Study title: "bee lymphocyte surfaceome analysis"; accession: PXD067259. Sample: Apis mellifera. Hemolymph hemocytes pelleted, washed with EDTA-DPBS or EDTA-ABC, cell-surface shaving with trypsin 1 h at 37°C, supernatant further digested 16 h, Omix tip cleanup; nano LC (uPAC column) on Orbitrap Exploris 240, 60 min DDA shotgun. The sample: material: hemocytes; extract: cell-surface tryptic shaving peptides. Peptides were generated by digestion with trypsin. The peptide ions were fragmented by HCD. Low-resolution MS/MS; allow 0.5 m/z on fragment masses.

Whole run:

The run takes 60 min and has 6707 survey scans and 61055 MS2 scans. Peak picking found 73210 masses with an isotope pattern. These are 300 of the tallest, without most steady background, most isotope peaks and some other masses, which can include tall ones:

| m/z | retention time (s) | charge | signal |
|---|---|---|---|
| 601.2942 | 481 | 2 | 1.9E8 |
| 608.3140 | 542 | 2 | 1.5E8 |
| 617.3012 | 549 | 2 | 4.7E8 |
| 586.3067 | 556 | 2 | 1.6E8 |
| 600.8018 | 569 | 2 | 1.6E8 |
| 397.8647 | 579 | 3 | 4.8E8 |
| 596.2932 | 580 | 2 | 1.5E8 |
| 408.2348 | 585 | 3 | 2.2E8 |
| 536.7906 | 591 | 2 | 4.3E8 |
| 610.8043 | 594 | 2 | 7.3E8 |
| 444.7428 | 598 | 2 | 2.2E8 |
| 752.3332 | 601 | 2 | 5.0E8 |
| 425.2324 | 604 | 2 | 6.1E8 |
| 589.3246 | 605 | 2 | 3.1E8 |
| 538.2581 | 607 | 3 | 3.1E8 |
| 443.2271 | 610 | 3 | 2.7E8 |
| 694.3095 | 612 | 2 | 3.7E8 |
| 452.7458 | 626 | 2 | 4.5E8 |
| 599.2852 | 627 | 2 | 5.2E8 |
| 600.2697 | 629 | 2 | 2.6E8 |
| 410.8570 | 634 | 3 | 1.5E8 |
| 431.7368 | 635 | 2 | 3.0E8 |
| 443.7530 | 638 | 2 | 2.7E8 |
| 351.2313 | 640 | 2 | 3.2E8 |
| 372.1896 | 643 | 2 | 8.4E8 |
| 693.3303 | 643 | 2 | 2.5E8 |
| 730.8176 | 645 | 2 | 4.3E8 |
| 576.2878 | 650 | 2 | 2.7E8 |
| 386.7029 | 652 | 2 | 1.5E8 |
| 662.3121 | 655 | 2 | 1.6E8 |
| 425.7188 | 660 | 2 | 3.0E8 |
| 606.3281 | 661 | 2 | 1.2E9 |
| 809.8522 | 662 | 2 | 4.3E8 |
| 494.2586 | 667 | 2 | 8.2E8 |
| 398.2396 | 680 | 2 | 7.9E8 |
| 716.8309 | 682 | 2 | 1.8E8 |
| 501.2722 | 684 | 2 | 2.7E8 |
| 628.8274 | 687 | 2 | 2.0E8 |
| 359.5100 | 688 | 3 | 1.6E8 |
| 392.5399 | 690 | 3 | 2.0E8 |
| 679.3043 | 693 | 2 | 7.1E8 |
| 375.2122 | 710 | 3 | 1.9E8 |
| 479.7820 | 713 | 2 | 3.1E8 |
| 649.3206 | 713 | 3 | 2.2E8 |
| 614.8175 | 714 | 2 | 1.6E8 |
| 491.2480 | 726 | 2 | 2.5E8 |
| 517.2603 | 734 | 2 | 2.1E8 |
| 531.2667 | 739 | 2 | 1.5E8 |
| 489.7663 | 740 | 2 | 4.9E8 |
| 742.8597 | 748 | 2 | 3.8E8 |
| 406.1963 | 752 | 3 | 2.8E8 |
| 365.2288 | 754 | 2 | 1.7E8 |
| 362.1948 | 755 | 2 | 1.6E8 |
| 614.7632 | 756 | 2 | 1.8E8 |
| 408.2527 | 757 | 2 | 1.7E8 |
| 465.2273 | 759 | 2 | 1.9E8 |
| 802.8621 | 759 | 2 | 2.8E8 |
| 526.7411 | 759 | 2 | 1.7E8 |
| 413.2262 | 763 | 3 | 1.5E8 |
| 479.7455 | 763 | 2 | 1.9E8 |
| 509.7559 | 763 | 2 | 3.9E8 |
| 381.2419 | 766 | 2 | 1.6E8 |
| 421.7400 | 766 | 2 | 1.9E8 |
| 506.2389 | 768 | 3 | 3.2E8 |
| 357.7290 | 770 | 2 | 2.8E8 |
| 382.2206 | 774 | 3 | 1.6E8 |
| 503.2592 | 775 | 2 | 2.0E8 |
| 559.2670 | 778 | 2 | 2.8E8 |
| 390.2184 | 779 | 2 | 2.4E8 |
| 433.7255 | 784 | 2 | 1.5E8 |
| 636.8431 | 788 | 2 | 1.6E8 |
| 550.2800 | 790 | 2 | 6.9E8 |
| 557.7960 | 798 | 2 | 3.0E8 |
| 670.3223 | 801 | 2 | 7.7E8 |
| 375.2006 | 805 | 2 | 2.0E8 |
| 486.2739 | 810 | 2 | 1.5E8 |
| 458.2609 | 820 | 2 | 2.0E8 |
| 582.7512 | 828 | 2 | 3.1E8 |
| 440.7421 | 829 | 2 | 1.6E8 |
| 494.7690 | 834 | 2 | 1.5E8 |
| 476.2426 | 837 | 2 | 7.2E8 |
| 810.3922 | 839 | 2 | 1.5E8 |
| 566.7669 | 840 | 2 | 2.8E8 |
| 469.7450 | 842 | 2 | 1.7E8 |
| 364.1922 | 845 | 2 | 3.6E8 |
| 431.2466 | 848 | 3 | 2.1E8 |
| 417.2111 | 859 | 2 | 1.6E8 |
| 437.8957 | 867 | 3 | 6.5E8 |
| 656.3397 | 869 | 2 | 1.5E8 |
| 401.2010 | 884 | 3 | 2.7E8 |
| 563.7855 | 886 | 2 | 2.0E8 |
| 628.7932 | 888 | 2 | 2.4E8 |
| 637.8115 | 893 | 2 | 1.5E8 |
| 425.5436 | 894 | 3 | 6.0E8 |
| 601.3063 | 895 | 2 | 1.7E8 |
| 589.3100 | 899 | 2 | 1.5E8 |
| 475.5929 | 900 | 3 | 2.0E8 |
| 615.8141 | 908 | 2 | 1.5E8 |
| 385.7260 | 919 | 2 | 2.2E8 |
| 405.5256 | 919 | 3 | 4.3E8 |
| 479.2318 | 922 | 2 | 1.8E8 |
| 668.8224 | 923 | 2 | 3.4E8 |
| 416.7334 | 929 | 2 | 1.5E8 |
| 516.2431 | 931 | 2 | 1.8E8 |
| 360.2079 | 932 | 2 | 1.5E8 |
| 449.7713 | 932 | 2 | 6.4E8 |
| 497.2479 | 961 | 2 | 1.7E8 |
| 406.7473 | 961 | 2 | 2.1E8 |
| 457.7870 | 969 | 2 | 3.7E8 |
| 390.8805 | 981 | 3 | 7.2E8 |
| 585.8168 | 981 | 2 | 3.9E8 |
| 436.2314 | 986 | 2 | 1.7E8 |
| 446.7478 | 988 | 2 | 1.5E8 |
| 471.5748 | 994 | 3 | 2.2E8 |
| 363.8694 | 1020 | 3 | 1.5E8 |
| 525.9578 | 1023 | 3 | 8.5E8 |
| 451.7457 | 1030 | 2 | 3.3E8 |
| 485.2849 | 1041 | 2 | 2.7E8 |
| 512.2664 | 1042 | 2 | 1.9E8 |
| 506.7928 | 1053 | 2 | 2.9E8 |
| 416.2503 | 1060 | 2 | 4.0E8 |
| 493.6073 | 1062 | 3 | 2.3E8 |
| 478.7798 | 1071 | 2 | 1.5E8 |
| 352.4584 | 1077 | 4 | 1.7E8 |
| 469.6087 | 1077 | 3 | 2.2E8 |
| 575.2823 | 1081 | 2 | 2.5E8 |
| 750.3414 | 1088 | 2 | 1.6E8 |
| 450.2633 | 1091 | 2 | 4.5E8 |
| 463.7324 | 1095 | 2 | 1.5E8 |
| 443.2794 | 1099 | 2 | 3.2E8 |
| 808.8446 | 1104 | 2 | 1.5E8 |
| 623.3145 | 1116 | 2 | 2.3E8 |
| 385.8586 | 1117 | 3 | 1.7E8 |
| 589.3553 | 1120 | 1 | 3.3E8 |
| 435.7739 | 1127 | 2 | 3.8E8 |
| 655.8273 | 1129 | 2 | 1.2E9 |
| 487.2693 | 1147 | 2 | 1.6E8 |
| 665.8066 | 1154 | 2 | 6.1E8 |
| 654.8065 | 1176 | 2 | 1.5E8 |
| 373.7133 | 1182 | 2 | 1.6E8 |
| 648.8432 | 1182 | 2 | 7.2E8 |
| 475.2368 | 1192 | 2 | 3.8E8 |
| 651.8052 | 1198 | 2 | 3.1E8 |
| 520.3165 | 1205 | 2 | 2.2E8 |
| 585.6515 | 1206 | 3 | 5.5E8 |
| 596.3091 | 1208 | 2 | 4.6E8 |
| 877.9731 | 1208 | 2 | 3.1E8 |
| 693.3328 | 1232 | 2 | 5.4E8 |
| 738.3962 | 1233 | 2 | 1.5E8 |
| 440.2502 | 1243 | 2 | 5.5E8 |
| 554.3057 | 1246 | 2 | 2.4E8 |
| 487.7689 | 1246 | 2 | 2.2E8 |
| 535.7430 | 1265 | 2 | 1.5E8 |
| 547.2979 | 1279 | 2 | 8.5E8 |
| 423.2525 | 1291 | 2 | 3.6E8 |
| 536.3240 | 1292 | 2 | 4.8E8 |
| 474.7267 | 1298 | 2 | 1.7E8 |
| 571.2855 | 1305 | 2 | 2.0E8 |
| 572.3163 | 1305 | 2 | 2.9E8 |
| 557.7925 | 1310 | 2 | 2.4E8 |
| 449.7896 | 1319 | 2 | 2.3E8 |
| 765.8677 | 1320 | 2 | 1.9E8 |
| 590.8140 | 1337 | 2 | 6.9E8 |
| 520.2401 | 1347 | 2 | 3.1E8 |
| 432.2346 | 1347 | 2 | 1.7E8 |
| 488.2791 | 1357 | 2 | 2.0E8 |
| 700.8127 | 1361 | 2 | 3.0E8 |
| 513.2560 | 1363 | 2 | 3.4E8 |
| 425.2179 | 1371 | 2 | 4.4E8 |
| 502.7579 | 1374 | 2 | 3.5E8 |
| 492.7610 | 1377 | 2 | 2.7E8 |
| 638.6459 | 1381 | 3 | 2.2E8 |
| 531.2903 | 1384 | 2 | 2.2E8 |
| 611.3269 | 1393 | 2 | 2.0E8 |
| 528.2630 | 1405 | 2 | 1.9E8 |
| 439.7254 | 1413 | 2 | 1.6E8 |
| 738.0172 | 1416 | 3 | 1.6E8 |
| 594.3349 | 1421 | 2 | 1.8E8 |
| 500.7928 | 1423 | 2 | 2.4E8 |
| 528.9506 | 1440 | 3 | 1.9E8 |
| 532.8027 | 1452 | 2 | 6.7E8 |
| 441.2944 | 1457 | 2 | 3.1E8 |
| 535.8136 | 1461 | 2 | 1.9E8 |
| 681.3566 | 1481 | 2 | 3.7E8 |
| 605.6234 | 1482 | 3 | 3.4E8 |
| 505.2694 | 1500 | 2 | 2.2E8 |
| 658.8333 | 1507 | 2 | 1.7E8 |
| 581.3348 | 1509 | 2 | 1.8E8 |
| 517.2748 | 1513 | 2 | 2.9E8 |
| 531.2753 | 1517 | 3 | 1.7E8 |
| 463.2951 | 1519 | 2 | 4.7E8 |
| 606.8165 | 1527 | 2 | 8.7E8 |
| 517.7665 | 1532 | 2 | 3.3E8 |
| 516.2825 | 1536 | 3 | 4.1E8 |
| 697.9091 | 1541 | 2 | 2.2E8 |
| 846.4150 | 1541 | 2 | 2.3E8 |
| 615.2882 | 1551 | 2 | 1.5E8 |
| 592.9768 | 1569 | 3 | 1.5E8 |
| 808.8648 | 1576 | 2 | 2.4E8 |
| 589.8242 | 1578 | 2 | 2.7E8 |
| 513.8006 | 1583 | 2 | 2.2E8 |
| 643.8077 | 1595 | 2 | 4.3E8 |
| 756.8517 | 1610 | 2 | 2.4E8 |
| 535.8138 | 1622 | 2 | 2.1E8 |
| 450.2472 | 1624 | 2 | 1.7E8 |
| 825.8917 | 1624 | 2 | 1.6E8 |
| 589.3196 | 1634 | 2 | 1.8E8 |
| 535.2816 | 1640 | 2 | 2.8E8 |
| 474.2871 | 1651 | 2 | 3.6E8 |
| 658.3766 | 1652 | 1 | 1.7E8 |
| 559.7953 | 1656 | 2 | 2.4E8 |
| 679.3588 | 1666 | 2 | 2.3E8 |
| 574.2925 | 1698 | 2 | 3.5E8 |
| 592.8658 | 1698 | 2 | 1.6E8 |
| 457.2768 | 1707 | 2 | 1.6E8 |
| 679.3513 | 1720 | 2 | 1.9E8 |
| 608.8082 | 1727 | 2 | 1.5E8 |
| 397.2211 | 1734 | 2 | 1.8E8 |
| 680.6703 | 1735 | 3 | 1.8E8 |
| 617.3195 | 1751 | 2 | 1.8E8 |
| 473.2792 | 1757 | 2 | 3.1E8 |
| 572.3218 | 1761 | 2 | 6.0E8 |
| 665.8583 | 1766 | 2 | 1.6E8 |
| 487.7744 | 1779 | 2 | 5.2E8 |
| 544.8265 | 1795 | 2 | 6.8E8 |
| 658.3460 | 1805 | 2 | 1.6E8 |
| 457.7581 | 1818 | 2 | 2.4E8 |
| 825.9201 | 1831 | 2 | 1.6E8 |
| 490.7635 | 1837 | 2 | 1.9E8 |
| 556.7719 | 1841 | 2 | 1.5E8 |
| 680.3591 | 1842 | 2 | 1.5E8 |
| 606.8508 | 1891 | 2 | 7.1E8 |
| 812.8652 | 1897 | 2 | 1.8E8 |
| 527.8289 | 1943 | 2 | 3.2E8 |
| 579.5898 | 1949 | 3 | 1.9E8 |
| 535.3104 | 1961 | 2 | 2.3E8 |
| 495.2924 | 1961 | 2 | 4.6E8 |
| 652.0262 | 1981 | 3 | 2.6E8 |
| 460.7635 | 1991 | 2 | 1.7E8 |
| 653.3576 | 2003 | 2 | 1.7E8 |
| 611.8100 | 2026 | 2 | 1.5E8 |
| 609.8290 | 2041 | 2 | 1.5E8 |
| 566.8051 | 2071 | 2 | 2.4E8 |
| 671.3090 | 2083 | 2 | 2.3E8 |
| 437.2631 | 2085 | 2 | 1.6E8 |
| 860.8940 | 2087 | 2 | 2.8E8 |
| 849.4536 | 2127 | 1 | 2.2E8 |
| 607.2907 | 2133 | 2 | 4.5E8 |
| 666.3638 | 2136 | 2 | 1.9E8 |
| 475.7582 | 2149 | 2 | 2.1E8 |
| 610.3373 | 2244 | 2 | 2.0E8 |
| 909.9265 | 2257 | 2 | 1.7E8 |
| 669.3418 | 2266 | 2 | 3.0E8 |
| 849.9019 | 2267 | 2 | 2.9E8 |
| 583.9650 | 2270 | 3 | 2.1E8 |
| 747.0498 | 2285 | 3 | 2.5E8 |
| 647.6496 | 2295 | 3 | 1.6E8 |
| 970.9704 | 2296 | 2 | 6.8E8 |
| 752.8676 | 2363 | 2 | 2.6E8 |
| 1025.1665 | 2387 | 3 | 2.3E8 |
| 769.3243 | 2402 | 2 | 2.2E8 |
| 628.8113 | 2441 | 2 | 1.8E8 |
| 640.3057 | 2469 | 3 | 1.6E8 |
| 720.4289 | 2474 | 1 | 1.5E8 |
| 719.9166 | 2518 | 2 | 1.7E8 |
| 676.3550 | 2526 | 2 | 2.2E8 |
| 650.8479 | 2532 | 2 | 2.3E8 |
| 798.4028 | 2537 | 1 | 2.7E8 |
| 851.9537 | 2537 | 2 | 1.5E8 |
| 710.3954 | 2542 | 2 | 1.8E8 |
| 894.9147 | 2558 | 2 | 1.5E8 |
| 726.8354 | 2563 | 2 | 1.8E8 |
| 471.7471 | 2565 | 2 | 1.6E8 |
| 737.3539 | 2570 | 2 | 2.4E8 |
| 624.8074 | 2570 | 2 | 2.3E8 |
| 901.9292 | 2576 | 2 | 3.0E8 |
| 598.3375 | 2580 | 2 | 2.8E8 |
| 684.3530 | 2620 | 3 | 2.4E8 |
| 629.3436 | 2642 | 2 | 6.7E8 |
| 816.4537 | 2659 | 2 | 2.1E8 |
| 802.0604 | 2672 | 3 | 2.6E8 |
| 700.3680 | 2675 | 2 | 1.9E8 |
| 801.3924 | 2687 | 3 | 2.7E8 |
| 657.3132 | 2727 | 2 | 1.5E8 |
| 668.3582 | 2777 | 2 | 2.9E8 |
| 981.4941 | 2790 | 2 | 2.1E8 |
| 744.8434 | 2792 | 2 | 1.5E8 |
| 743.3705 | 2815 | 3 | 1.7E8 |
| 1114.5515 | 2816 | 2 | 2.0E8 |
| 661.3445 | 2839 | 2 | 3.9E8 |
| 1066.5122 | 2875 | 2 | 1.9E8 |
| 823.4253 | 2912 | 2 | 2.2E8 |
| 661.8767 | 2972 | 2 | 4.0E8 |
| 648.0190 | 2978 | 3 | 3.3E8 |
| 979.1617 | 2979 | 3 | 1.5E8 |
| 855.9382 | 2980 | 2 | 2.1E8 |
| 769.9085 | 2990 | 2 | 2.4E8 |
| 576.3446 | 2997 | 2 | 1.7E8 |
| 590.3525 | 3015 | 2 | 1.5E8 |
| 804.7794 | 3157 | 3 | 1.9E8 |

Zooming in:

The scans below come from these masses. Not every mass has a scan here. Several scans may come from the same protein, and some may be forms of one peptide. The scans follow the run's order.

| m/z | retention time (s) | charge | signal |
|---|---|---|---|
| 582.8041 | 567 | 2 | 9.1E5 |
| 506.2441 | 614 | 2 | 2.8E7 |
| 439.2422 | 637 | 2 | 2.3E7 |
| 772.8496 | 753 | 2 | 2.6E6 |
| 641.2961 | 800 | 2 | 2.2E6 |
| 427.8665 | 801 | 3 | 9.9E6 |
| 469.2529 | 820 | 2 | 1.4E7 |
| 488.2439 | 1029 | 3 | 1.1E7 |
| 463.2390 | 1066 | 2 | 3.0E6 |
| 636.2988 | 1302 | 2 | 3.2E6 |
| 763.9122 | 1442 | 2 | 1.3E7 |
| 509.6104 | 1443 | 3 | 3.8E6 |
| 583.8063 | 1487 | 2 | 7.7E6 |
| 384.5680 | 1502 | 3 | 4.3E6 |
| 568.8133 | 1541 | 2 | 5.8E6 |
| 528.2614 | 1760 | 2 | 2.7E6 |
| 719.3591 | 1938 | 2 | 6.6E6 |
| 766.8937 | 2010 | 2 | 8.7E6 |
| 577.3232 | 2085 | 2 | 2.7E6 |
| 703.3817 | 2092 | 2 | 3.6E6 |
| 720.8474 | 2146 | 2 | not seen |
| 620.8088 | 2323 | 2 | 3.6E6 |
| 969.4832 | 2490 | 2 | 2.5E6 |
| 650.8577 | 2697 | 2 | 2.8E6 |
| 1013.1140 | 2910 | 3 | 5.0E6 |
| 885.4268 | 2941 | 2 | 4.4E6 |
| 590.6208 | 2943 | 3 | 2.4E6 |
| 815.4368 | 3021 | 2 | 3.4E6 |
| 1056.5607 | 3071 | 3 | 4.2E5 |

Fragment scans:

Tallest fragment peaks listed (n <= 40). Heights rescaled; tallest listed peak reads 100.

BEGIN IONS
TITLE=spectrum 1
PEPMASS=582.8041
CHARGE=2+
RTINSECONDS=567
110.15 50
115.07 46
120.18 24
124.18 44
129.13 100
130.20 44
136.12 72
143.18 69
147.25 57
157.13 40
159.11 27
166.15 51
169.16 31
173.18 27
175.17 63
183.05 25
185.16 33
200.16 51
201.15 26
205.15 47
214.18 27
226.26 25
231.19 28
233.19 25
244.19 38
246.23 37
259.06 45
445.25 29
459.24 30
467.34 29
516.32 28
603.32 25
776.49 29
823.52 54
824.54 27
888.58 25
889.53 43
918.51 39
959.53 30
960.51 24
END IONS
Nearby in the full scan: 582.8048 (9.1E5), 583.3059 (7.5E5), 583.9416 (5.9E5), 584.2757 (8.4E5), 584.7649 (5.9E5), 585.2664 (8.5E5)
What it could be:
- AAAQGYSAAQVK - 99%
From: Protein sel-1 homolog 1 (LOC409281, A0A7M7MNA5)
Annotation: 147.25: y1+ | 246.23: y2+ | 445.25: y4+ | 516.32: y5+ | 603.32: y6+ | 823.52: y8+ | 143.18: b2+ | 214.18: b3+ | 129.13: y1-H2O+ | 467.34: y9-H2O++ | 115.07: a2+ | 136.12: immonium Y | 824.54: y8+ isotope

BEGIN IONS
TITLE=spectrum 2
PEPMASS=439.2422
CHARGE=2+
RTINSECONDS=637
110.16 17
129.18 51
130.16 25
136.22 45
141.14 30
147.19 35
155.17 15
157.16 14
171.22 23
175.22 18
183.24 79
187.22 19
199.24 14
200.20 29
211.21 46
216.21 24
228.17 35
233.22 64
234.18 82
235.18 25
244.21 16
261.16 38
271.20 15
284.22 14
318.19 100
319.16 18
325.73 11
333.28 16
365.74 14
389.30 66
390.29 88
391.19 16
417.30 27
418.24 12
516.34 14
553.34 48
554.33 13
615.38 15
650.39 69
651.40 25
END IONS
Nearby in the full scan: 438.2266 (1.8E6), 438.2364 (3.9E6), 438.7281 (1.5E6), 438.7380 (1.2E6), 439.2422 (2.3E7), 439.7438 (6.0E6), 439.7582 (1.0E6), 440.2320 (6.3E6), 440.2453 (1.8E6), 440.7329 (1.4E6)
What it could be:
- INPYGVSK - 98%
From: Calcium-transporting ATPase (410371, A0A7M7SRB8)
Annotation: 147.19: y1+ | 234.18: y2+ | 333.28: y3+ | 390.29: y4+ | 553.34: y5+ | 650.39: y6+ | 325.73: y6++ | 228.17: b2+ | 129.18: y1-H2O+ | 216.21: y2-H2O+ | 211.21: b2-NH3+ | 200.20: a2+ | 136.22: immonium Y | 391.19: y4+ isotope | 554.33: y5+ isotope | 651.40: y6+ isotope

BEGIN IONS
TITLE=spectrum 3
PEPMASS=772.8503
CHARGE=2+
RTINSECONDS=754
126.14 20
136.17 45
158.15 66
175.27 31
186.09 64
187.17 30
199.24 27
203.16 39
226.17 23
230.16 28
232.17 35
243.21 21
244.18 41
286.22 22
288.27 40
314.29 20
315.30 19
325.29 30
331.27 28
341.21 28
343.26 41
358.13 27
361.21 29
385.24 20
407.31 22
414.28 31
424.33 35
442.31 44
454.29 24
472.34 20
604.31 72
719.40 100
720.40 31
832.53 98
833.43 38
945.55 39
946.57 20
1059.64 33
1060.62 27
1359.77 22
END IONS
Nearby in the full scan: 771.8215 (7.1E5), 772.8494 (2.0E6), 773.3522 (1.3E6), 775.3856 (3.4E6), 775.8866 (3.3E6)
What it could be:
- NAGDQNLIDNEEGR - 99%
From: Probable serine incorporator isoform X2 (551890, A0A7M7GVF6)
Annotation: 175.27: y1+ | 232.17: y2+ | 361.21: y3+ | 604.31: y5+ | 719.40: y6+ | 832.53: y7+ | 945.55: y8+ | 1059.64: y9+ | 1359.77: y12+ | 186.09: b2+ | 243.21: b3+ | 358.13: b4+ | 472.34: y4-H2O+ | 226.17: b3-NH3+ | 341.21: b4-NH3+ | 158.15: a2+ | 720.40: y6+ isotope | 833.43: y7+ isotope | 946.57: y8+ isotope | 1060.62: y9+ isotope

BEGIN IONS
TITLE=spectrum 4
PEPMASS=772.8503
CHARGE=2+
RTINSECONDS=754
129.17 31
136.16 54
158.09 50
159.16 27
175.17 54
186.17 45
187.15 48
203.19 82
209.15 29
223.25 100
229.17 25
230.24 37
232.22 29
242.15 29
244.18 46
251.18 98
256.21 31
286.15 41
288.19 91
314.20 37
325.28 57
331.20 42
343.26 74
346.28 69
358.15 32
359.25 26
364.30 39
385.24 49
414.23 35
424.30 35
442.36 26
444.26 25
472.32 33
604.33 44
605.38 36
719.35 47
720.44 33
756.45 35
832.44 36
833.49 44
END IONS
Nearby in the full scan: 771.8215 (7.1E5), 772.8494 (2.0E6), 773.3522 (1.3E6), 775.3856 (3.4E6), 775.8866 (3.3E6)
Same precursor as scan 3 and at about the same time. Recurring here: scan 3's b2+, b4+, y1+, y2+, y5+, y6+ and y7+.
What it could be:
- NAGDQNLIDNEEGR - 99%
From: Probable serine incorporator isoform X2 (551890, A0A7M7GVF6)
Annotation: 175.17: y1+ | 232.22: y2+ | 604.33: y5+ | 719.35: y6+ | 832.44: y7+ | 186.17: b2+ | 358.15: b4+ | 158.09: a2+

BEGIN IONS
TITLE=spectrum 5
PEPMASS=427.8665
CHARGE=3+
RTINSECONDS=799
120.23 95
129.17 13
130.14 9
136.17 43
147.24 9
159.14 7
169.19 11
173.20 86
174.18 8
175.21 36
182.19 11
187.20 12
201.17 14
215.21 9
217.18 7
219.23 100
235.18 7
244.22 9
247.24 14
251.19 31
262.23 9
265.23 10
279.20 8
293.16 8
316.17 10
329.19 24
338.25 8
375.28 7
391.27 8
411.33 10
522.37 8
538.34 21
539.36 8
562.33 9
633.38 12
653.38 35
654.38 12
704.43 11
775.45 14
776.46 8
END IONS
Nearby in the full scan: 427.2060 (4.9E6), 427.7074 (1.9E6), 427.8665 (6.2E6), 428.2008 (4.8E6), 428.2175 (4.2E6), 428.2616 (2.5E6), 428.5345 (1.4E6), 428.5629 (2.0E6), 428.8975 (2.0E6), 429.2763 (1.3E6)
What it could be:
- VDYEAAASHYR - 85%
From: Protein sel-1 homolog 1 (LOC409281, A0A7M7MNA5)
Annotation: 175.21: y1+ | 338.25: y2+ | 562.33: y4+ | 633.38: y5+ | 704.43: y6+ | 775.45: y7+ | 215.21: b2+ | 316.17: b6-H2O++ | 187.20: a2+ | 136.17: immonium Y | 776.46: y7+ isotope

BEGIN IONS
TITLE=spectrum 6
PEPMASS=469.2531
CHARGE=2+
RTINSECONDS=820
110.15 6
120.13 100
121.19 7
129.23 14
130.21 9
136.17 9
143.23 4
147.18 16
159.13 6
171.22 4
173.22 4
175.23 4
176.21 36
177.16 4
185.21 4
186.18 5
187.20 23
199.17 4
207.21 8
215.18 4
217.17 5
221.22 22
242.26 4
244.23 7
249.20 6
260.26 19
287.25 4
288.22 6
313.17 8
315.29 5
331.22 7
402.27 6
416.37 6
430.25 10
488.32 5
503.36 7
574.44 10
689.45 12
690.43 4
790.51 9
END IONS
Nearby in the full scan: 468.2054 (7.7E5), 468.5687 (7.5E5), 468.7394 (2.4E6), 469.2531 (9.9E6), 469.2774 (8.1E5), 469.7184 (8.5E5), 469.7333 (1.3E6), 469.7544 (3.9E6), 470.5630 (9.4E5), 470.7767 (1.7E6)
What it could be:
- FTDASGVIK - 99%
From: Calcium-transporting ATPase (410371, A0A7M7SRB8)
Annotation: 147.18: y1+ | 260.26: y2+ | 416.37: y4+ | 503.36: y5+ | 574.44: y6+ | 689.45: y7+ | 790.51: y8+ | 249.20: b2+ | 129.23: y1-H2O+ | 242.26: y2-H2O+ | 221.22: a2+ | 690.43: y7+ isotope

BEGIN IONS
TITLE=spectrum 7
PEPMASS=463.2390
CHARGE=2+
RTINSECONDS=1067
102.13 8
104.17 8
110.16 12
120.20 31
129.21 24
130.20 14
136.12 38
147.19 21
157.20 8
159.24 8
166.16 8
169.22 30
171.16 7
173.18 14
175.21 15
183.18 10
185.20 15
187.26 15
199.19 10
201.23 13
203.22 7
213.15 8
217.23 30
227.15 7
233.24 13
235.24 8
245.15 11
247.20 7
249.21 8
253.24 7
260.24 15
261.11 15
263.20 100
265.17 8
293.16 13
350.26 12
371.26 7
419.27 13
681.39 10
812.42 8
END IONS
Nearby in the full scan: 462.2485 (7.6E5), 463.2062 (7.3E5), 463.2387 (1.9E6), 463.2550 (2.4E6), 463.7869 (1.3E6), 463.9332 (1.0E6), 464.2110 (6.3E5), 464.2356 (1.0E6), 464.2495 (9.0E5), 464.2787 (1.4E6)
What it could be:
- IMEYELK - 75%
From: Phenylalanine--tRNA ligase, mitochondrial (413139, A0A7M7GW29), if the peptide is right
Annotation: 147.19: y1+ | 260.24: y2+ | 681.39: y5+ | 812.42: y6+ | 245.15: b2+ | 129.21: y1-H2O+ | 371.26: y3-H2O+ | 227.15: b2-H2O+ | 217.23: a2+ | 104.17: immonium M | 136.12: immonium Y

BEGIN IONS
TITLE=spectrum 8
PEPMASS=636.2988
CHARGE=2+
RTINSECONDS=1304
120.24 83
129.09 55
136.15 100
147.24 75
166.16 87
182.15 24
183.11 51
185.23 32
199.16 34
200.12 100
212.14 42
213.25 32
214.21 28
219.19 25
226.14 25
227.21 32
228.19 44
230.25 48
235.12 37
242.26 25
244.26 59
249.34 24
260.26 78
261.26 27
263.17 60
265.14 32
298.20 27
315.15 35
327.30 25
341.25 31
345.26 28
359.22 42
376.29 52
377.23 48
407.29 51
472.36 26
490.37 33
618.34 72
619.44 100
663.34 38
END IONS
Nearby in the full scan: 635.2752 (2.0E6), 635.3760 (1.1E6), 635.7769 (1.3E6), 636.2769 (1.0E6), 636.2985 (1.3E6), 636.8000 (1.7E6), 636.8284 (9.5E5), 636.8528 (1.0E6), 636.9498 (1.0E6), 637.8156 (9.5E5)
What it could be: not identified

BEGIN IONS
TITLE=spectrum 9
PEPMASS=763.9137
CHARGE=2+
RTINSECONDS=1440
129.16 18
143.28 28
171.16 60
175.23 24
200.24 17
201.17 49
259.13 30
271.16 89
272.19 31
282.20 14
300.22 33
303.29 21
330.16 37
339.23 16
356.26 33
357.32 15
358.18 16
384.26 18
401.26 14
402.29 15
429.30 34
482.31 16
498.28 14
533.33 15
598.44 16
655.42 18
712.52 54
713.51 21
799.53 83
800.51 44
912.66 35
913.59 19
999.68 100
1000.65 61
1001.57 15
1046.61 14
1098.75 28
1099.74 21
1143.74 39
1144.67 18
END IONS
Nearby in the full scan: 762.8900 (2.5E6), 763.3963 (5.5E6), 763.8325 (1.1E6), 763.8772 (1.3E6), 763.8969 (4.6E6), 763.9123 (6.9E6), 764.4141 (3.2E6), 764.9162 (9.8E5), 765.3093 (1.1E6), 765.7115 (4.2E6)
What it could be:
- VAEEVSLSGGPVVQR - 99%
From: Protein sel-1 homolog 1 (LOC409281, A0A7M7MNA5)
Annotation: 175.23: y1+ | 303.29: y2+ | 402.29: y3+ | 598.44: y5+ | 655.42: y6+ | 712.52: y7+ | 799.53: y8+ | 912.66: y9+ | 999.68: y10+ | 1098.75: y11+ | 171.16: b2+ | 300.22: b3+ | 429.30: b4+ | 384.26: y3-H2O+ | 282.20: b3-H2O+ | 143.28: a2+ | 401.26: a4+ | 713.51: y7+ isotope | 800.51: y8+ isotope | 913.59: y9+ isotope | 1000.65: y10+ isotope | 1099.74: y11+ isotope

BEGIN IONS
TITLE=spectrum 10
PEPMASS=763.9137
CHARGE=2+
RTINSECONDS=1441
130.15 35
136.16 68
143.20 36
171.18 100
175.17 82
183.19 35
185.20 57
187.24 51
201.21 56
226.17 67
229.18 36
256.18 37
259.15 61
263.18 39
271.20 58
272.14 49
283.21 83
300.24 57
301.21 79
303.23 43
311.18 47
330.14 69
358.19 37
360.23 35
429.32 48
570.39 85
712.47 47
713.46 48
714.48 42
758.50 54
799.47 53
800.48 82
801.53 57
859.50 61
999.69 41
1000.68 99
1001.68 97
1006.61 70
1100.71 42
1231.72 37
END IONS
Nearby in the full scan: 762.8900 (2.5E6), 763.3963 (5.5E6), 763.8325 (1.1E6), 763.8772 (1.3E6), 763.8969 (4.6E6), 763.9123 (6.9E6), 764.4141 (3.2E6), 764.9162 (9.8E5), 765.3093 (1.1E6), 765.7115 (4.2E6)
The same precursor as scan 9 and at about the same time. Shared peaks include scan 9's b2+, b3+, b4+, y1+, y2+, y7+, y8+ and y10+.
What it could be:
- VAEEVSLSGGPVVQR - 99%
From: Protein sel-1 homolog 1 (LOC409281, A0A7M7MNA5)
Annotation: 175.17: y1+ | 303.23: y2+ | 712.47: y7+ | 799.47: y8+ | 999.69: y10+ | 171.18: b2+ | 300.24: b3+ | 429.32: b4+ | 143.20: a2+

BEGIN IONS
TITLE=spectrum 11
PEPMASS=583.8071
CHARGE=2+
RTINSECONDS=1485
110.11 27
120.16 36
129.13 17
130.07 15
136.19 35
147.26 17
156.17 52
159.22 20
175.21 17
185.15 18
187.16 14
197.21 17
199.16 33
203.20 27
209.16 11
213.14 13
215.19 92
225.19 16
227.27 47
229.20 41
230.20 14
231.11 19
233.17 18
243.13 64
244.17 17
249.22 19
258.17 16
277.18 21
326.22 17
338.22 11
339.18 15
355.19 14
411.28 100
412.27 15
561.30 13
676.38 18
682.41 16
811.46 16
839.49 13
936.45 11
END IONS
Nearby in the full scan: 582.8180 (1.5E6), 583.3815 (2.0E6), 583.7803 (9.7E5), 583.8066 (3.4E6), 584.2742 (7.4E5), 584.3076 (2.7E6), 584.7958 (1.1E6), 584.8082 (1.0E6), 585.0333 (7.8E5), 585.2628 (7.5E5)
What it could be:
- ELIETGLPSAH - 99%
From: Protein sel-1 homolog 1 (LOC409281, A0A7M7MNA5)
Annotation: 156.17: y1+ | 227.27: y2+ | 411.28: y4+ | 682.41: y7+ | 811.46: y8+ | 243.13: b2+ | 209.16: y2-H2O+ | 225.19: b2-H2O+ | 338.22: b3-H2O+ | 215.19: a2+ | 110.11: immonium H | 412.27: y4+ isotope

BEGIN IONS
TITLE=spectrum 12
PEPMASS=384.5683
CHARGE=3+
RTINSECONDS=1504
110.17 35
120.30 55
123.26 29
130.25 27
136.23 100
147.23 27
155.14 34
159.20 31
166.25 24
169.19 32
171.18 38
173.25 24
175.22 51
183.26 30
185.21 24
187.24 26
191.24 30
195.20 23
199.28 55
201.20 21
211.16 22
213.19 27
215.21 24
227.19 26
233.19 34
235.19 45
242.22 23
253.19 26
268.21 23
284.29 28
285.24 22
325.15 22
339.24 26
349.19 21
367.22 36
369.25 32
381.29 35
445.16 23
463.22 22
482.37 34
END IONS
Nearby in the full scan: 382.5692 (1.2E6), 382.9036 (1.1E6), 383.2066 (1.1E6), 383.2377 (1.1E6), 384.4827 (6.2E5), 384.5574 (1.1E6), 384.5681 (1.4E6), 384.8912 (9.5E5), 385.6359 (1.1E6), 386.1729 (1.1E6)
What it could be:
- LLTSAAILGHR - 90%
From: Protein sel-1 homolog 1 (LOC409281, A0A7M7MNA5)
Annotation: 175.22: y1+ | 369.25: y3+ | 482.37: y4+ | 463.22: y9++ | 227.19: b2+ | 199.28: a2+ | 110.17: immonium H

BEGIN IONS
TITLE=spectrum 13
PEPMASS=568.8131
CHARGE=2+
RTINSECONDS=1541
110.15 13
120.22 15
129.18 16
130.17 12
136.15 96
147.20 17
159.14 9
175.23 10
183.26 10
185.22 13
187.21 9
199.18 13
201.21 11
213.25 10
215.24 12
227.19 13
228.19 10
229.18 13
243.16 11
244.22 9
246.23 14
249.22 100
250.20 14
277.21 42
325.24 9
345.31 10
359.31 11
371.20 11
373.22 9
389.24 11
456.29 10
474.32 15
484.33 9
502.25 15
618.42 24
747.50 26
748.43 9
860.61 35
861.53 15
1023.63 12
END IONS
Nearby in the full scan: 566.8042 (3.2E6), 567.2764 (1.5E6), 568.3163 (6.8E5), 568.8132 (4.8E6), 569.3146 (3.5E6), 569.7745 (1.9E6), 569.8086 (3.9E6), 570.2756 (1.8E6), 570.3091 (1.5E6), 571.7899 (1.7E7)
What it could be:
- IYLEGSDIVK - 99%
From: Protein sel-1 homolog 1 (LOC409281, A0A7M7MNA5)
Annotation: 147.20: y1+ | 246.23: y2+ | 359.31: y3+ | 474.32: y4+ | 618.42: y6+ | 747.50: y7+ | 860.61: y8+ | 1023.63: y9+ | 277.21: b2+ | 129.18: y1-H2O+ | 229.18: y2-NH3+ | 456.29: y4-H2O+ | 249.22: a2+ | 136.15: immonium Y | 748.43: y7+ isotope | 861.53: y8+ isotope

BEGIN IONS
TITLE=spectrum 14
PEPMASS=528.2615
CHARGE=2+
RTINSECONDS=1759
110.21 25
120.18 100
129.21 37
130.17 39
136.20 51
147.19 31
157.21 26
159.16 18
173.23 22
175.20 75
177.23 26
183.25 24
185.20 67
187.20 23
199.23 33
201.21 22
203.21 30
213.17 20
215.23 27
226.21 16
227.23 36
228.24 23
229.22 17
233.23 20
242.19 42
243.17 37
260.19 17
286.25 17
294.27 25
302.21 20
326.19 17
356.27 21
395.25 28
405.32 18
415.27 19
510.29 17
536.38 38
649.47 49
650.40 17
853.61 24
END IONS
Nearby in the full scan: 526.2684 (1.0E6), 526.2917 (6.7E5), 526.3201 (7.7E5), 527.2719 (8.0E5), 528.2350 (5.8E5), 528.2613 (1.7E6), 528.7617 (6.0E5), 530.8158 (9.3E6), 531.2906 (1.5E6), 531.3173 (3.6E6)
What it could be:
- DSGFLNQFK - 95%
From: Phenylalanine--tRNA ligase, mitochondrial (413139, A0A7M7GW29)
Annotation: 147.19: y1+ | 294.27: y2+ | 536.38: y4+ | 649.47: y5+ | 853.61: y7+ | 203.21: b2+ | 260.19: b3+ | 129.21: y1-H2O+ | 130.17: y1-NH3+ | 405.32: y3-NH3+ | 185.20: b2-H2O+ | 242.19: b3-H2O+ | 175.20: a2+ | 120.18: immonium F | 650.40: y5+ isotope

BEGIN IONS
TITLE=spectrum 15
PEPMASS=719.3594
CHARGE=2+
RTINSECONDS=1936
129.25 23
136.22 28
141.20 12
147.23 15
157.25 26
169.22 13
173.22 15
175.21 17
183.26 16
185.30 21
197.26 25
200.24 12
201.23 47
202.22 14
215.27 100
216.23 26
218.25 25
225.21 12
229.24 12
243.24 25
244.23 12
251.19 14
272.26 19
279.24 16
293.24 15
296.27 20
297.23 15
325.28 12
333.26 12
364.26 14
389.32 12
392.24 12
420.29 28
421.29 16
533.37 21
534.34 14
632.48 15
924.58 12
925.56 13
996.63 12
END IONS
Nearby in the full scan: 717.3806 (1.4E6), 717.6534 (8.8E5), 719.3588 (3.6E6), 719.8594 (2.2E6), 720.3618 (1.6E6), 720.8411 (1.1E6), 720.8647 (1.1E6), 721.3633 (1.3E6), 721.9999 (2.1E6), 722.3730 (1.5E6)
What it could be:
- EIAEAYEVLSDAK - 99%
From: DnaJ protein homolog 1 (411071, A0A7M7GTA9)
Annotation: 147.23: y1+ | 218.25: y2+ | 333.26: y3+ | 420.29: y4+ | 533.37: y5+ | 632.48: y6+ | 924.58: y8+ | 243.24: b2+ | 129.25: y1-H2O+ | 200.24: y2-H2O+ | 201.23: y2-NH3+ | 225.21: b2-H2O+ | 296.27: b3-H2O+ | 215.27: a2+ | 136.22: immonium Y

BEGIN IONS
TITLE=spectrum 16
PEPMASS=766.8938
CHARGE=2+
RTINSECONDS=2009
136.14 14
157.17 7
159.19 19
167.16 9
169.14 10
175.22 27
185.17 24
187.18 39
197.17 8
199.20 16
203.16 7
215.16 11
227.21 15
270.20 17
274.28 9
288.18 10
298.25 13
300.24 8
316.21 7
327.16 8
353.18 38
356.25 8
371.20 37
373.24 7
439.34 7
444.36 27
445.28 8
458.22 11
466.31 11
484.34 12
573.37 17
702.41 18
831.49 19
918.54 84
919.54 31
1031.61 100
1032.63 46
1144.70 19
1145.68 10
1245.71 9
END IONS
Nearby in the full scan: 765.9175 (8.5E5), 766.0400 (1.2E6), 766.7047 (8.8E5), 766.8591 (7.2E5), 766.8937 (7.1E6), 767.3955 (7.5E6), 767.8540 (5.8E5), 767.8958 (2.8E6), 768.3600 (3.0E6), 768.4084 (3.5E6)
What it could be:
- GETTILSEEEGLVR - 99%
From: Protein sel-1 homolog 1 (LOC409281, A0A7M7MNA5)
Annotation: 175.22: y1+ | 274.28: y2+ | 444.36: y4+ | 573.37: y5+ | 918.54: y8+ | 1031.61: y9+ | 1144.70: y10+ | 1245.71: y11+ | 187.18: b2+ | 288.18: b3+ | 157.17: y1-H2O+ | 169.14: b2-H2O+ | 270.20: b3-H2O+ | 371.20: b4-H2O+ | 484.34: b5-H2O+ | 159.19: a2+ | 702.41: y6+ or b7+ | 831.49: y7+ or b8+ | 445.28: y4+ isotope | 919.54: y8+ isotope | 1032.63: y9+ isotope | 1145.68: y10+ isotope

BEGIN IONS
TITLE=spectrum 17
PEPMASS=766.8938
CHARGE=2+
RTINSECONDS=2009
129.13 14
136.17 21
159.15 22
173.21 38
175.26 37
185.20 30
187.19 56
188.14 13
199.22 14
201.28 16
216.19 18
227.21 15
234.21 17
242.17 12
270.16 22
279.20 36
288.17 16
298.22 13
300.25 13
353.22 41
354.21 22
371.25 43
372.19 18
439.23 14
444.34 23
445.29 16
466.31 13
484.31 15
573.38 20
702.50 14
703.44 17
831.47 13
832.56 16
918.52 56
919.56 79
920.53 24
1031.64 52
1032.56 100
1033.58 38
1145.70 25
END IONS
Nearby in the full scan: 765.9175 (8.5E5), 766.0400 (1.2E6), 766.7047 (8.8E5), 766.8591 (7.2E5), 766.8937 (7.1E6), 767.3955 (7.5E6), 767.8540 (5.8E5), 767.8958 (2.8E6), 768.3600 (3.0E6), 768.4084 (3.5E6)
The same precursor as scan 16 and at about the same time. Shared peaks include scan 16's b2+, b3+, y1+, y4+, y5+, y8+ and y9+.
What it could be:
- GETTILSEEEGLVR - 99%
From: Protein sel-1 homolog 1 (LOC409281, A0A7M7MNA5)
Annotation: 175.26: y1+ | 444.34: y4+ | 573.38: y5+ | 918.52: y8+ | 1031.64: y9+ | 187.19: b2+ | 288.17: b3+ | 270.16: b3-H2O+ | 371.25: b4-H2O+ | 484.31: b5-H2O+ | 159.15: a2+ | 702.50: y6+ or b7+ | 831.47: y7+ or b8+

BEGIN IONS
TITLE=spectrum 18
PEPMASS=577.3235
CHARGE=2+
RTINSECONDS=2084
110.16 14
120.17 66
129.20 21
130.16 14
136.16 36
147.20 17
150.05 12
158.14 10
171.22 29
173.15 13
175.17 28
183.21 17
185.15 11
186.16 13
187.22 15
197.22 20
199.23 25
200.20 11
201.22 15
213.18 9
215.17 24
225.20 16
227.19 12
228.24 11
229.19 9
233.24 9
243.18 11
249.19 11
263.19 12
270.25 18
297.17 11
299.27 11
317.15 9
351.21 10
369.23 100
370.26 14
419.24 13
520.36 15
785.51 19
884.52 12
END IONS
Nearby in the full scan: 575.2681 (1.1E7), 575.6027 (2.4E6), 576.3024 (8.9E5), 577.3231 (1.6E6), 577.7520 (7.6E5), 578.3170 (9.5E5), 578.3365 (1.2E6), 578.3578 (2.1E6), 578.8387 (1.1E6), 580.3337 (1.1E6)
What it could be:
- IGVVGMLDPPR - 99%
From: Calcium-transporting ATPase (410371, A0A7M7SRB8)
Annotation: 175.17: y1+ | 299.27: y5++ | 884.52: y8+ | 171.22: b2+ | 270.25: b3+ | 158.14: y1-NH3+ | 351.21: b4-H2O+ or y3-H2O+ | 369.23: y3+ or b4+ | 785.51: b8+ or y7+

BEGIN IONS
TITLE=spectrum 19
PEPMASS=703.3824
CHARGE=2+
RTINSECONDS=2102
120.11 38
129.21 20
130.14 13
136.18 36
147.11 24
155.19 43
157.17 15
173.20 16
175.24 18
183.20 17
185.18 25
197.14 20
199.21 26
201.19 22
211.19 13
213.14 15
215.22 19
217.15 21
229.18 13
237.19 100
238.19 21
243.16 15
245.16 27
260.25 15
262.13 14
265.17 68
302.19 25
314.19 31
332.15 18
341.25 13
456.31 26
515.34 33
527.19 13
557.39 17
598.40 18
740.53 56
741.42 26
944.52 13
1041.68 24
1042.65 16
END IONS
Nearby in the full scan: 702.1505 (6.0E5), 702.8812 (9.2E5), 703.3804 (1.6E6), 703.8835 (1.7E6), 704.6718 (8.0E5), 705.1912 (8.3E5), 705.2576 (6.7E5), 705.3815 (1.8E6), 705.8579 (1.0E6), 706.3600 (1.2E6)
What it could be:
- DESIQYITPVIK - 95%
From: Myosin-IB isoform X1 (LOC410960, A0A7M7L1D5)
Annotation: 147.11: y1+ | 260.25: y2+ | 456.31: y4+ | 557.39: y5+ | 245.16: b2+ | 332.15: b3+ | 129.21: y1-H2O+ | 243.16: y2-NH3+ | 341.25: y3-H2O+ | 944.52: y8-NH3+ | 314.19: b3-H2O+ | 217.15: a2+ | 136.18: immonium Y

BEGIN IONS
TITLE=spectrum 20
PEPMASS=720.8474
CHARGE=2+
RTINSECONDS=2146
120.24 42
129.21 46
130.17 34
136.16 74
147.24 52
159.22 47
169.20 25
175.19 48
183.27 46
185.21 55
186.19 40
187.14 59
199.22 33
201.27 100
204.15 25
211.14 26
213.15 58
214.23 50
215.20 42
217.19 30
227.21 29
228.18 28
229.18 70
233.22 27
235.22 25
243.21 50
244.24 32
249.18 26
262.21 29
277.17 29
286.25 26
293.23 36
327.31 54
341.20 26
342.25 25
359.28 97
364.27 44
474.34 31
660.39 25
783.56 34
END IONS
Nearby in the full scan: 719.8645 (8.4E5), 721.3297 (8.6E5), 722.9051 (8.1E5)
What it could be:
- EVLEYFSVDPDK - 99%
From: Calcium-transporting ATPase (410371, A0A7M7SRB8)
Annotation: 147.24: y1+ | 262.21: y2+ | 359.28: y3+ | 474.34: y4+ | 660.39: y6+ | 229.18: b2+ | 129.21: y1-H2O+ | 341.20: y3-H2O+ | 211.14: b2-H2O+ | 201.27: a2+ | 120.24: immonium F | 136.16: immonium Y

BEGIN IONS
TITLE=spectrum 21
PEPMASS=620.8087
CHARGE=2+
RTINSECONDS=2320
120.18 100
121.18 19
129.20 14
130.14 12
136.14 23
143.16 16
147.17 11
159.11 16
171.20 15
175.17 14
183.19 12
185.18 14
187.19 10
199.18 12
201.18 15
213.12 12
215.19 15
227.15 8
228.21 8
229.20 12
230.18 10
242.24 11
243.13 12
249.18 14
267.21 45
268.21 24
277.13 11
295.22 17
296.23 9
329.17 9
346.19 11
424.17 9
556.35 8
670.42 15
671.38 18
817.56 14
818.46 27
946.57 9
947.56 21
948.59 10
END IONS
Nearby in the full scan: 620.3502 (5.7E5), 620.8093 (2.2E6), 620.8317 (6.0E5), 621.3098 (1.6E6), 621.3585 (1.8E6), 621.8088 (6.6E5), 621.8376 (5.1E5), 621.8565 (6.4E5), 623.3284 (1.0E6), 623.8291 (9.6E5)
What it could be:
- FFEFGGPLGNR - 99%
From: DnaJ protein homolog 1 (411071, A0A7M7GTA9)
Annotation: 175.17: y1+ | 346.19: y3+ | 556.35: y5+ | 670.42: y7+ | 817.56: y8+ | 946.57: y9+ | 295.22: b2+ | 424.17: b3+ | 329.17: y3-NH3+ | 277.13: b2-H2O+ | 267.21: a2+

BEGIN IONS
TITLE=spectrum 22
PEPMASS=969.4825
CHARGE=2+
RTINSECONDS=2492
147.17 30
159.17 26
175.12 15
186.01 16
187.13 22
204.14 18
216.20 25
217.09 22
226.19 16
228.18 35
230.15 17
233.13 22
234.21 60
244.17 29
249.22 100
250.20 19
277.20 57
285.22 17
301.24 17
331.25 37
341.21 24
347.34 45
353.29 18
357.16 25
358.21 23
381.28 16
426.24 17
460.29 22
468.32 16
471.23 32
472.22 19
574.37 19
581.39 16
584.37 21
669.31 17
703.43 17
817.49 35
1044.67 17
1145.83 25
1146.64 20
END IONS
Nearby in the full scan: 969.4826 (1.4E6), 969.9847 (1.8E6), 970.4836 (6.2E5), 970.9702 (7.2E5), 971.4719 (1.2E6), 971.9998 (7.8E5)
What it could be:
- YLTDNWTNINENIISK - 99%
From: Phenylalanine--tRNA ligase, mitochondrial (413139, A0A7M7GW29)
Annotation: 147.17: y1+ | 234.21: y2+ | 347.34: y3+ | 460.29: y4+ | 574.37: y5+ | 703.43: y6+ | 817.49: y7+ | 1044.67: y9+ | 277.20: b2+ | 216.20: y2-H2O+ | 249.22: a2+ | 159.17: immonium W

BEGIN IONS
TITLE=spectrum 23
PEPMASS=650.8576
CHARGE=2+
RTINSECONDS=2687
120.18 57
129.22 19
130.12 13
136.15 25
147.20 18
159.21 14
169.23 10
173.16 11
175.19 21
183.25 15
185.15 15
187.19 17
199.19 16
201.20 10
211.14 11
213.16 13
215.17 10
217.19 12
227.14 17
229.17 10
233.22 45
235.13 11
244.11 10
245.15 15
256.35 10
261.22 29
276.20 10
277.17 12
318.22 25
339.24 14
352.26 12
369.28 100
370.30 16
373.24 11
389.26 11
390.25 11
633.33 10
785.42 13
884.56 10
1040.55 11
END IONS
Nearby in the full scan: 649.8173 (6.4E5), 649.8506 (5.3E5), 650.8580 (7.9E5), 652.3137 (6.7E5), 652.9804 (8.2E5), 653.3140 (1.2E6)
Against scan 18, this peptide measures about 147.07 Da heavier. Recurring here: that scan's y1+ and y8+. Shifted by that mass: scan 18's b2+ to 318.22 (b3+ here).
What it could be:
- FIGVVGMLDPPR - 99%
From: Calcium-transporting ATPase (410371, A0A7M7SRB8)
Annotation: 175.19: y1+ | 369.28: y3+ | 785.42: y7+ | 884.56: y8+ | 1040.55: y10+ | 261.22: b2+ | 318.22: b3+ | 352.26: y3-NH3+ | 233.22: a2+ | 389.26: a4+ | 370.30: y3+ isotope

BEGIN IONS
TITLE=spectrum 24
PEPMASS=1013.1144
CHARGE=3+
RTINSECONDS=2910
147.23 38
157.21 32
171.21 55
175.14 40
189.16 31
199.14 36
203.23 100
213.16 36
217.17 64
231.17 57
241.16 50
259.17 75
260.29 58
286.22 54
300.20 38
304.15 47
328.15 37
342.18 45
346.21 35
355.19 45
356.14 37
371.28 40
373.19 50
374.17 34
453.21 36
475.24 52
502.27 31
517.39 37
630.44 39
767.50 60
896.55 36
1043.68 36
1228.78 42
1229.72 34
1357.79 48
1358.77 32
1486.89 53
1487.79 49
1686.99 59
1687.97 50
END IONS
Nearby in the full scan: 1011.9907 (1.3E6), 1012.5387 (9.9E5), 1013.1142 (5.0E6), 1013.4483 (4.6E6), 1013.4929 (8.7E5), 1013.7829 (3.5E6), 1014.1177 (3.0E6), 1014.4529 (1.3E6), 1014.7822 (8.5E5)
What it could be:
- SDTSEEETEEDVSLEENAFEHLQELK - 99%
From: Protein sel-1 homolog 1 (LOC409281, A0A7M7MNA5)
Annotation: 147.23: y1+ | 260.29: y2+ | 517.39: y4+ | 630.44: y5+ | 767.50: y6+ | 896.55: y7+ | 1043.68: y8+ | 1228.78: y10+ | 1357.79: y11+ | 1486.89: y12+ | 1686.99: y14+ | 203.23: b2+ | 304.15: b3+ | 286.22: b3-H2O+ | 502.27: b5-H2O+ | 175.14: a2+ | 1229.72: y10+ isotope | 1358.77: y11+ isotope | 1487.79: y12+ isotope | 1687.97: y14+ isotope

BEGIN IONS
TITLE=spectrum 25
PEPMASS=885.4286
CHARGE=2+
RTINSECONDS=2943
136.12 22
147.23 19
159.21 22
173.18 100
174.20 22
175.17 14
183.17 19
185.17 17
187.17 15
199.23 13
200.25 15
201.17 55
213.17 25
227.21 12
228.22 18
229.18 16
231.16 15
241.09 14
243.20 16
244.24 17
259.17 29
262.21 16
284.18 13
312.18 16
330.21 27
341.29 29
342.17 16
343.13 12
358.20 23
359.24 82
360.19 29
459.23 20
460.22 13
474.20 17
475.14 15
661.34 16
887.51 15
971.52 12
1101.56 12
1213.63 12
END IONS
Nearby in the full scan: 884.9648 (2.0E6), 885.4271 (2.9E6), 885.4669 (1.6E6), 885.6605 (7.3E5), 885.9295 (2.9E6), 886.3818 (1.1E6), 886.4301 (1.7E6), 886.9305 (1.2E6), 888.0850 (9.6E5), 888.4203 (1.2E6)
Relative to scan 20, this peptide measures about 329.16 Da heavier. Recurring here: that scan's y1+, y2+, y3+ and y4+.
What it could be:
- TVEEVLEYFSVDPDK - 99%
From: Calcium-transporting ATPase (410371, A0A7M7SRB8)
Annotation: 147.23: y1+ | 262.21: y2+ | 359.24: y3+ | 474.20: y4+ | 201.17: b2+ | 330.21: b3+ | 459.23: b4+ | 244.24: y2-H2O+ | 341.29: y3-H2O+ | 183.17: b2-H2O+ | 312.18: b3-H2O+ | 173.18: a2+ | 136.12: immonium Y | 360.19: y3+ isotope

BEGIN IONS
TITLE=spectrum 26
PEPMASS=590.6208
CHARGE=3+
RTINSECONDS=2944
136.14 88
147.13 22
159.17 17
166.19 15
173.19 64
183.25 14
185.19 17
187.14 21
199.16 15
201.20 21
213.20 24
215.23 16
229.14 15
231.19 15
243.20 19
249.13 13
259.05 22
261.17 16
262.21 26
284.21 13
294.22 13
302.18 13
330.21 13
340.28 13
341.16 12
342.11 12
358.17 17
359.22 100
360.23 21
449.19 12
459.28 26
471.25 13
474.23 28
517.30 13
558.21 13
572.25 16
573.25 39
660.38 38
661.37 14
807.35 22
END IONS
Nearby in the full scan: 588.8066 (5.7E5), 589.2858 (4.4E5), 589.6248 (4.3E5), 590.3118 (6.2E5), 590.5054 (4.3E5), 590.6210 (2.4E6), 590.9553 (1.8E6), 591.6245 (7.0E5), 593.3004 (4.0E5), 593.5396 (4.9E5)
Same neutral mass as scan 25, in a different charge state and at about the same time. Shared peaks include scan 25's b2+, b3+, b4+, y1+, y2+, y3+ and y4+.
What it could be:
- TVEEVLEYFSVDPDK - 99%
From: Calcium-transporting ATPase (410371, A0A7M7SRB8)
Annotation: 147.13: y1+ | 262.21: y2+ | 359.22: y3+ | 474.23: y4+ | 573.25: y5+ | 660.38: y6+ | 807.35: y7+ | 201.20: b2+ | 330.21: b3+ | 459.28: b4+ | 558.21: b5+ | 173.19: a2+ | 302.18: a3+ | 136.14: immonium Y | 360.23: y3+ isotope | 661.37: y6+ isotope

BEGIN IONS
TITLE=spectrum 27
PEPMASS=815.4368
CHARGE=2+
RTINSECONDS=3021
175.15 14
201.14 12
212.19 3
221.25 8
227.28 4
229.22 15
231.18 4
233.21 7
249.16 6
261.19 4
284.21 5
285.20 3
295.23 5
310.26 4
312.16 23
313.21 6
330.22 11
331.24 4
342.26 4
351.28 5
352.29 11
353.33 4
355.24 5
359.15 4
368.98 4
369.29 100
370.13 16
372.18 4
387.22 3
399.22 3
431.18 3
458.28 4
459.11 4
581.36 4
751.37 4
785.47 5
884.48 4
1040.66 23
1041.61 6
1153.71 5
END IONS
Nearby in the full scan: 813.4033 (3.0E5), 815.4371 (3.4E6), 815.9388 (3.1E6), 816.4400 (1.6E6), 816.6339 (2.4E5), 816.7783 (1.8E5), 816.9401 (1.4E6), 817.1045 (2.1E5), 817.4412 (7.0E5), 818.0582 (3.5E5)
Compared with scan 23, the neutral mass is about 329.16 Da heavier. Shared peaks include that scan's y1+, y3+, y7+ and y10+.
What it could be:
- DLTFIGVVGMLDPPR - 99%
From: Calcium-transporting ATPase (410371, A0A7M7SRB8)
Annotation: 175.15: y1+ | 369.29: y3+ | 785.47: y7+ | 1040.66: y10+ | 1153.71: y11+ | 229.22: b2+ | 330.22: b3+ | 351.28: y3-H2O+ | 352.29: y3-NH3+ | 212.19: b2-NH3+ | 312.16: b3-H2O+ | 201.14: a2+ | 370.13: y3+ isotope | 1041.61: y10+ isotope

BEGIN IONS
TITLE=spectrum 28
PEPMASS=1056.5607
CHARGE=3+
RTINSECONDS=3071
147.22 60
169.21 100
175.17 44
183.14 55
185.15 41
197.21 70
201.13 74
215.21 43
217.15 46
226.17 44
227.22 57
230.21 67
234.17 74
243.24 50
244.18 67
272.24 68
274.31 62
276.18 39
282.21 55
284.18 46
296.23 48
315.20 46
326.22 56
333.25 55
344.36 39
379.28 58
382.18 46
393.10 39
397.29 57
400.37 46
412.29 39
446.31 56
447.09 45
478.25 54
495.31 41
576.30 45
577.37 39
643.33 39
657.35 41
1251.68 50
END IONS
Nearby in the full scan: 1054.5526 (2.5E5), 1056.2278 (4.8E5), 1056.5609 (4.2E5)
What it could be:
- IGNPIFSVYDNISPVVTVTQNFDSLLVSK as its M+1 isotope - 90%
From: Phenylalanine--tRNA ligase, mitochondrial (413139, A0A7M7GW29)
Annotation: 147.22: y1+ | 234.17: y2+ | 333.25: y3+ | 446.31: y4+ | 1251.68: y11+ | 382.18: b4+ | 495.31: b5+

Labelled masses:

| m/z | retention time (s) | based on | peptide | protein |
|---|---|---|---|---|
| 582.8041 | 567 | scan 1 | AAAQGYSAAQVK | Protein sel-1 homolog 1 (A0A7M7MNA5) |
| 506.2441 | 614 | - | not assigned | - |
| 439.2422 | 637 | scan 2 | INPYGVSK | Calcium-transporting ATPase (A0A7M7SRB8) |
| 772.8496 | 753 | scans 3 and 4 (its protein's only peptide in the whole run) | NAGDQNLIDNEEGR | Probable serine incorporator isoform X2 (A0A7M7GVF6) (rests on one peptide) |
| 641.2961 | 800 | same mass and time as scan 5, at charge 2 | VDYEAAASHYR | Protein sel-1 homolog 1 (A0A7M7MNA5) |
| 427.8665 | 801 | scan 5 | VDYEAAASHYR | Protein sel-1 homolog 1 (A0A7M7MNA5) |
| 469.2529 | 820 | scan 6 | FTDASGVIK | Calcium-transporting ATPase (A0A7M7SRB8) |
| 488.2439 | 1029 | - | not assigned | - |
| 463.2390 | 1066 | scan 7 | IMEYELK (uncertain) | Phenylalanine--tRNA ligase, mitochondrial (A0A7M7GW29), if the peptide is right |
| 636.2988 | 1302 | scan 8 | not assigned | - |
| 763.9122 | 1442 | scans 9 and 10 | VAEEVSLSGGPVVQR | Protein sel-1 homolog 1 (A0A7M7MNA5) |
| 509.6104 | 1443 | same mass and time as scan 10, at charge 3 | VAEEVSLSGGPVVQR | Protein sel-1 homolog 1 (A0A7M7MNA5) |
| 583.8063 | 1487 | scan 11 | ELIETGLPSAH | Protein sel-1 homolog 1 (A0A7M7MNA5) |
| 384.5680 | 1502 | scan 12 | LLTSAAILGHR | Protein sel-1 homolog 1 (A0A7M7MNA5) |
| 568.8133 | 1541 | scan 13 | IYLEGSDIVK | Protein sel-1 homolog 1 (A0A7M7MNA5) |
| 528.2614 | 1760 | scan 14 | DSGFLNQFK | Phenylalanine--tRNA ligase, mitochondrial (A0A7M7GW29) |
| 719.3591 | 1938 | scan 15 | EIAEAYEVLSDAK | DnaJ protein homolog 1 (A0A7M7GTA9) |
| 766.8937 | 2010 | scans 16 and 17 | GETTILSEEEGLVR | Protein sel-1 homolog 1 (A0A7M7MNA5) |
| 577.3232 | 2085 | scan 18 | IGVVGMLDPPR | Calcium-transporting ATPase (A0A7M7SRB8) |
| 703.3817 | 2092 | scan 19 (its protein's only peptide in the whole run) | DESIQYITPVIK | Myosin-IB isoform X1 (A0A7M7L1D5) (rests on one peptide) |
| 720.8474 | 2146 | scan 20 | EVLEYFSVDPDK | Calcium-transporting ATPase (A0A7M7SRB8) |
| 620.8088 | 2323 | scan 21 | FFEFGGPLGNR | DnaJ protein homolog 1 (A0A7M7GTA9) |
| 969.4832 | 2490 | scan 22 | YLTDNWTNINENIISK | Phenylalanine--tRNA ligase, mitochondrial (A0A7M7GW29) |
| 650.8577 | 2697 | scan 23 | FIGVVGMLDPPR | Calcium-transporting ATPase (A0A7M7SRB8) |
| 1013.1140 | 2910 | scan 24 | SDTSEEETEEDVSLEENAFEHLQELK | Protein sel-1 homolog 1 (A0A7M7MNA5) |
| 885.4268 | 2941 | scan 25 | TVEEVLEYFSVDPDK | Calcium-transporting ATPase (A0A7M7SRB8) |
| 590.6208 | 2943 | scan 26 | TVEEVLEYFSVDPDK | Calcium-transporting ATPase (A0A7M7SRB8) |
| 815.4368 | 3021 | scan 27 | DLTFIGVVGMLDPPR | Calcium-transporting ATPase (A0A7M7SRB8) |
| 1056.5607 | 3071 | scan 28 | IGNPIFSVYDNISPVVTVTQNFDSLLVSK as its M+1 isotope | Phenylalanine--tRNA ligase, mitochondrial (A0A7M7GW29) |

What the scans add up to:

- Scans 1, 5, 9, 10, 11, 12, 13, 16, 17 and 24: 8 peptides of Protein sel-1 homolog 1 (LOC409281, A0A7M7MNA5). These scans cover residues 27-52, 174-184, 217-227, 295-309, 389-398, 570-583, 591-602 and 615-625 of its 741 residues.
- Scans 2, 6, 18, 20, 23, 25, 26 and 27: 7 peptides of Calcium-transporting ATPase (410371, A0A7M7SRB8). These scans cover residues 8-22, 452-459, 590-604 and 991-999 of its 1018 residues.
- Scans 14, 22 and 28: 3 peptides of Phenylalanine--tRNA ligase, mitochondrial (413139, A0A7M7GW29). These scans cover residues 44-59, 91-119 and 323-331 of its 439 residues. Scan 7 may belong here too.
- Scans 15 and 21: 2 peptides of DnaJ protein homolog 1 (411071, A0A7M7GTA9). These scans cover residues 47-59 and 111-121 of its 354 residues.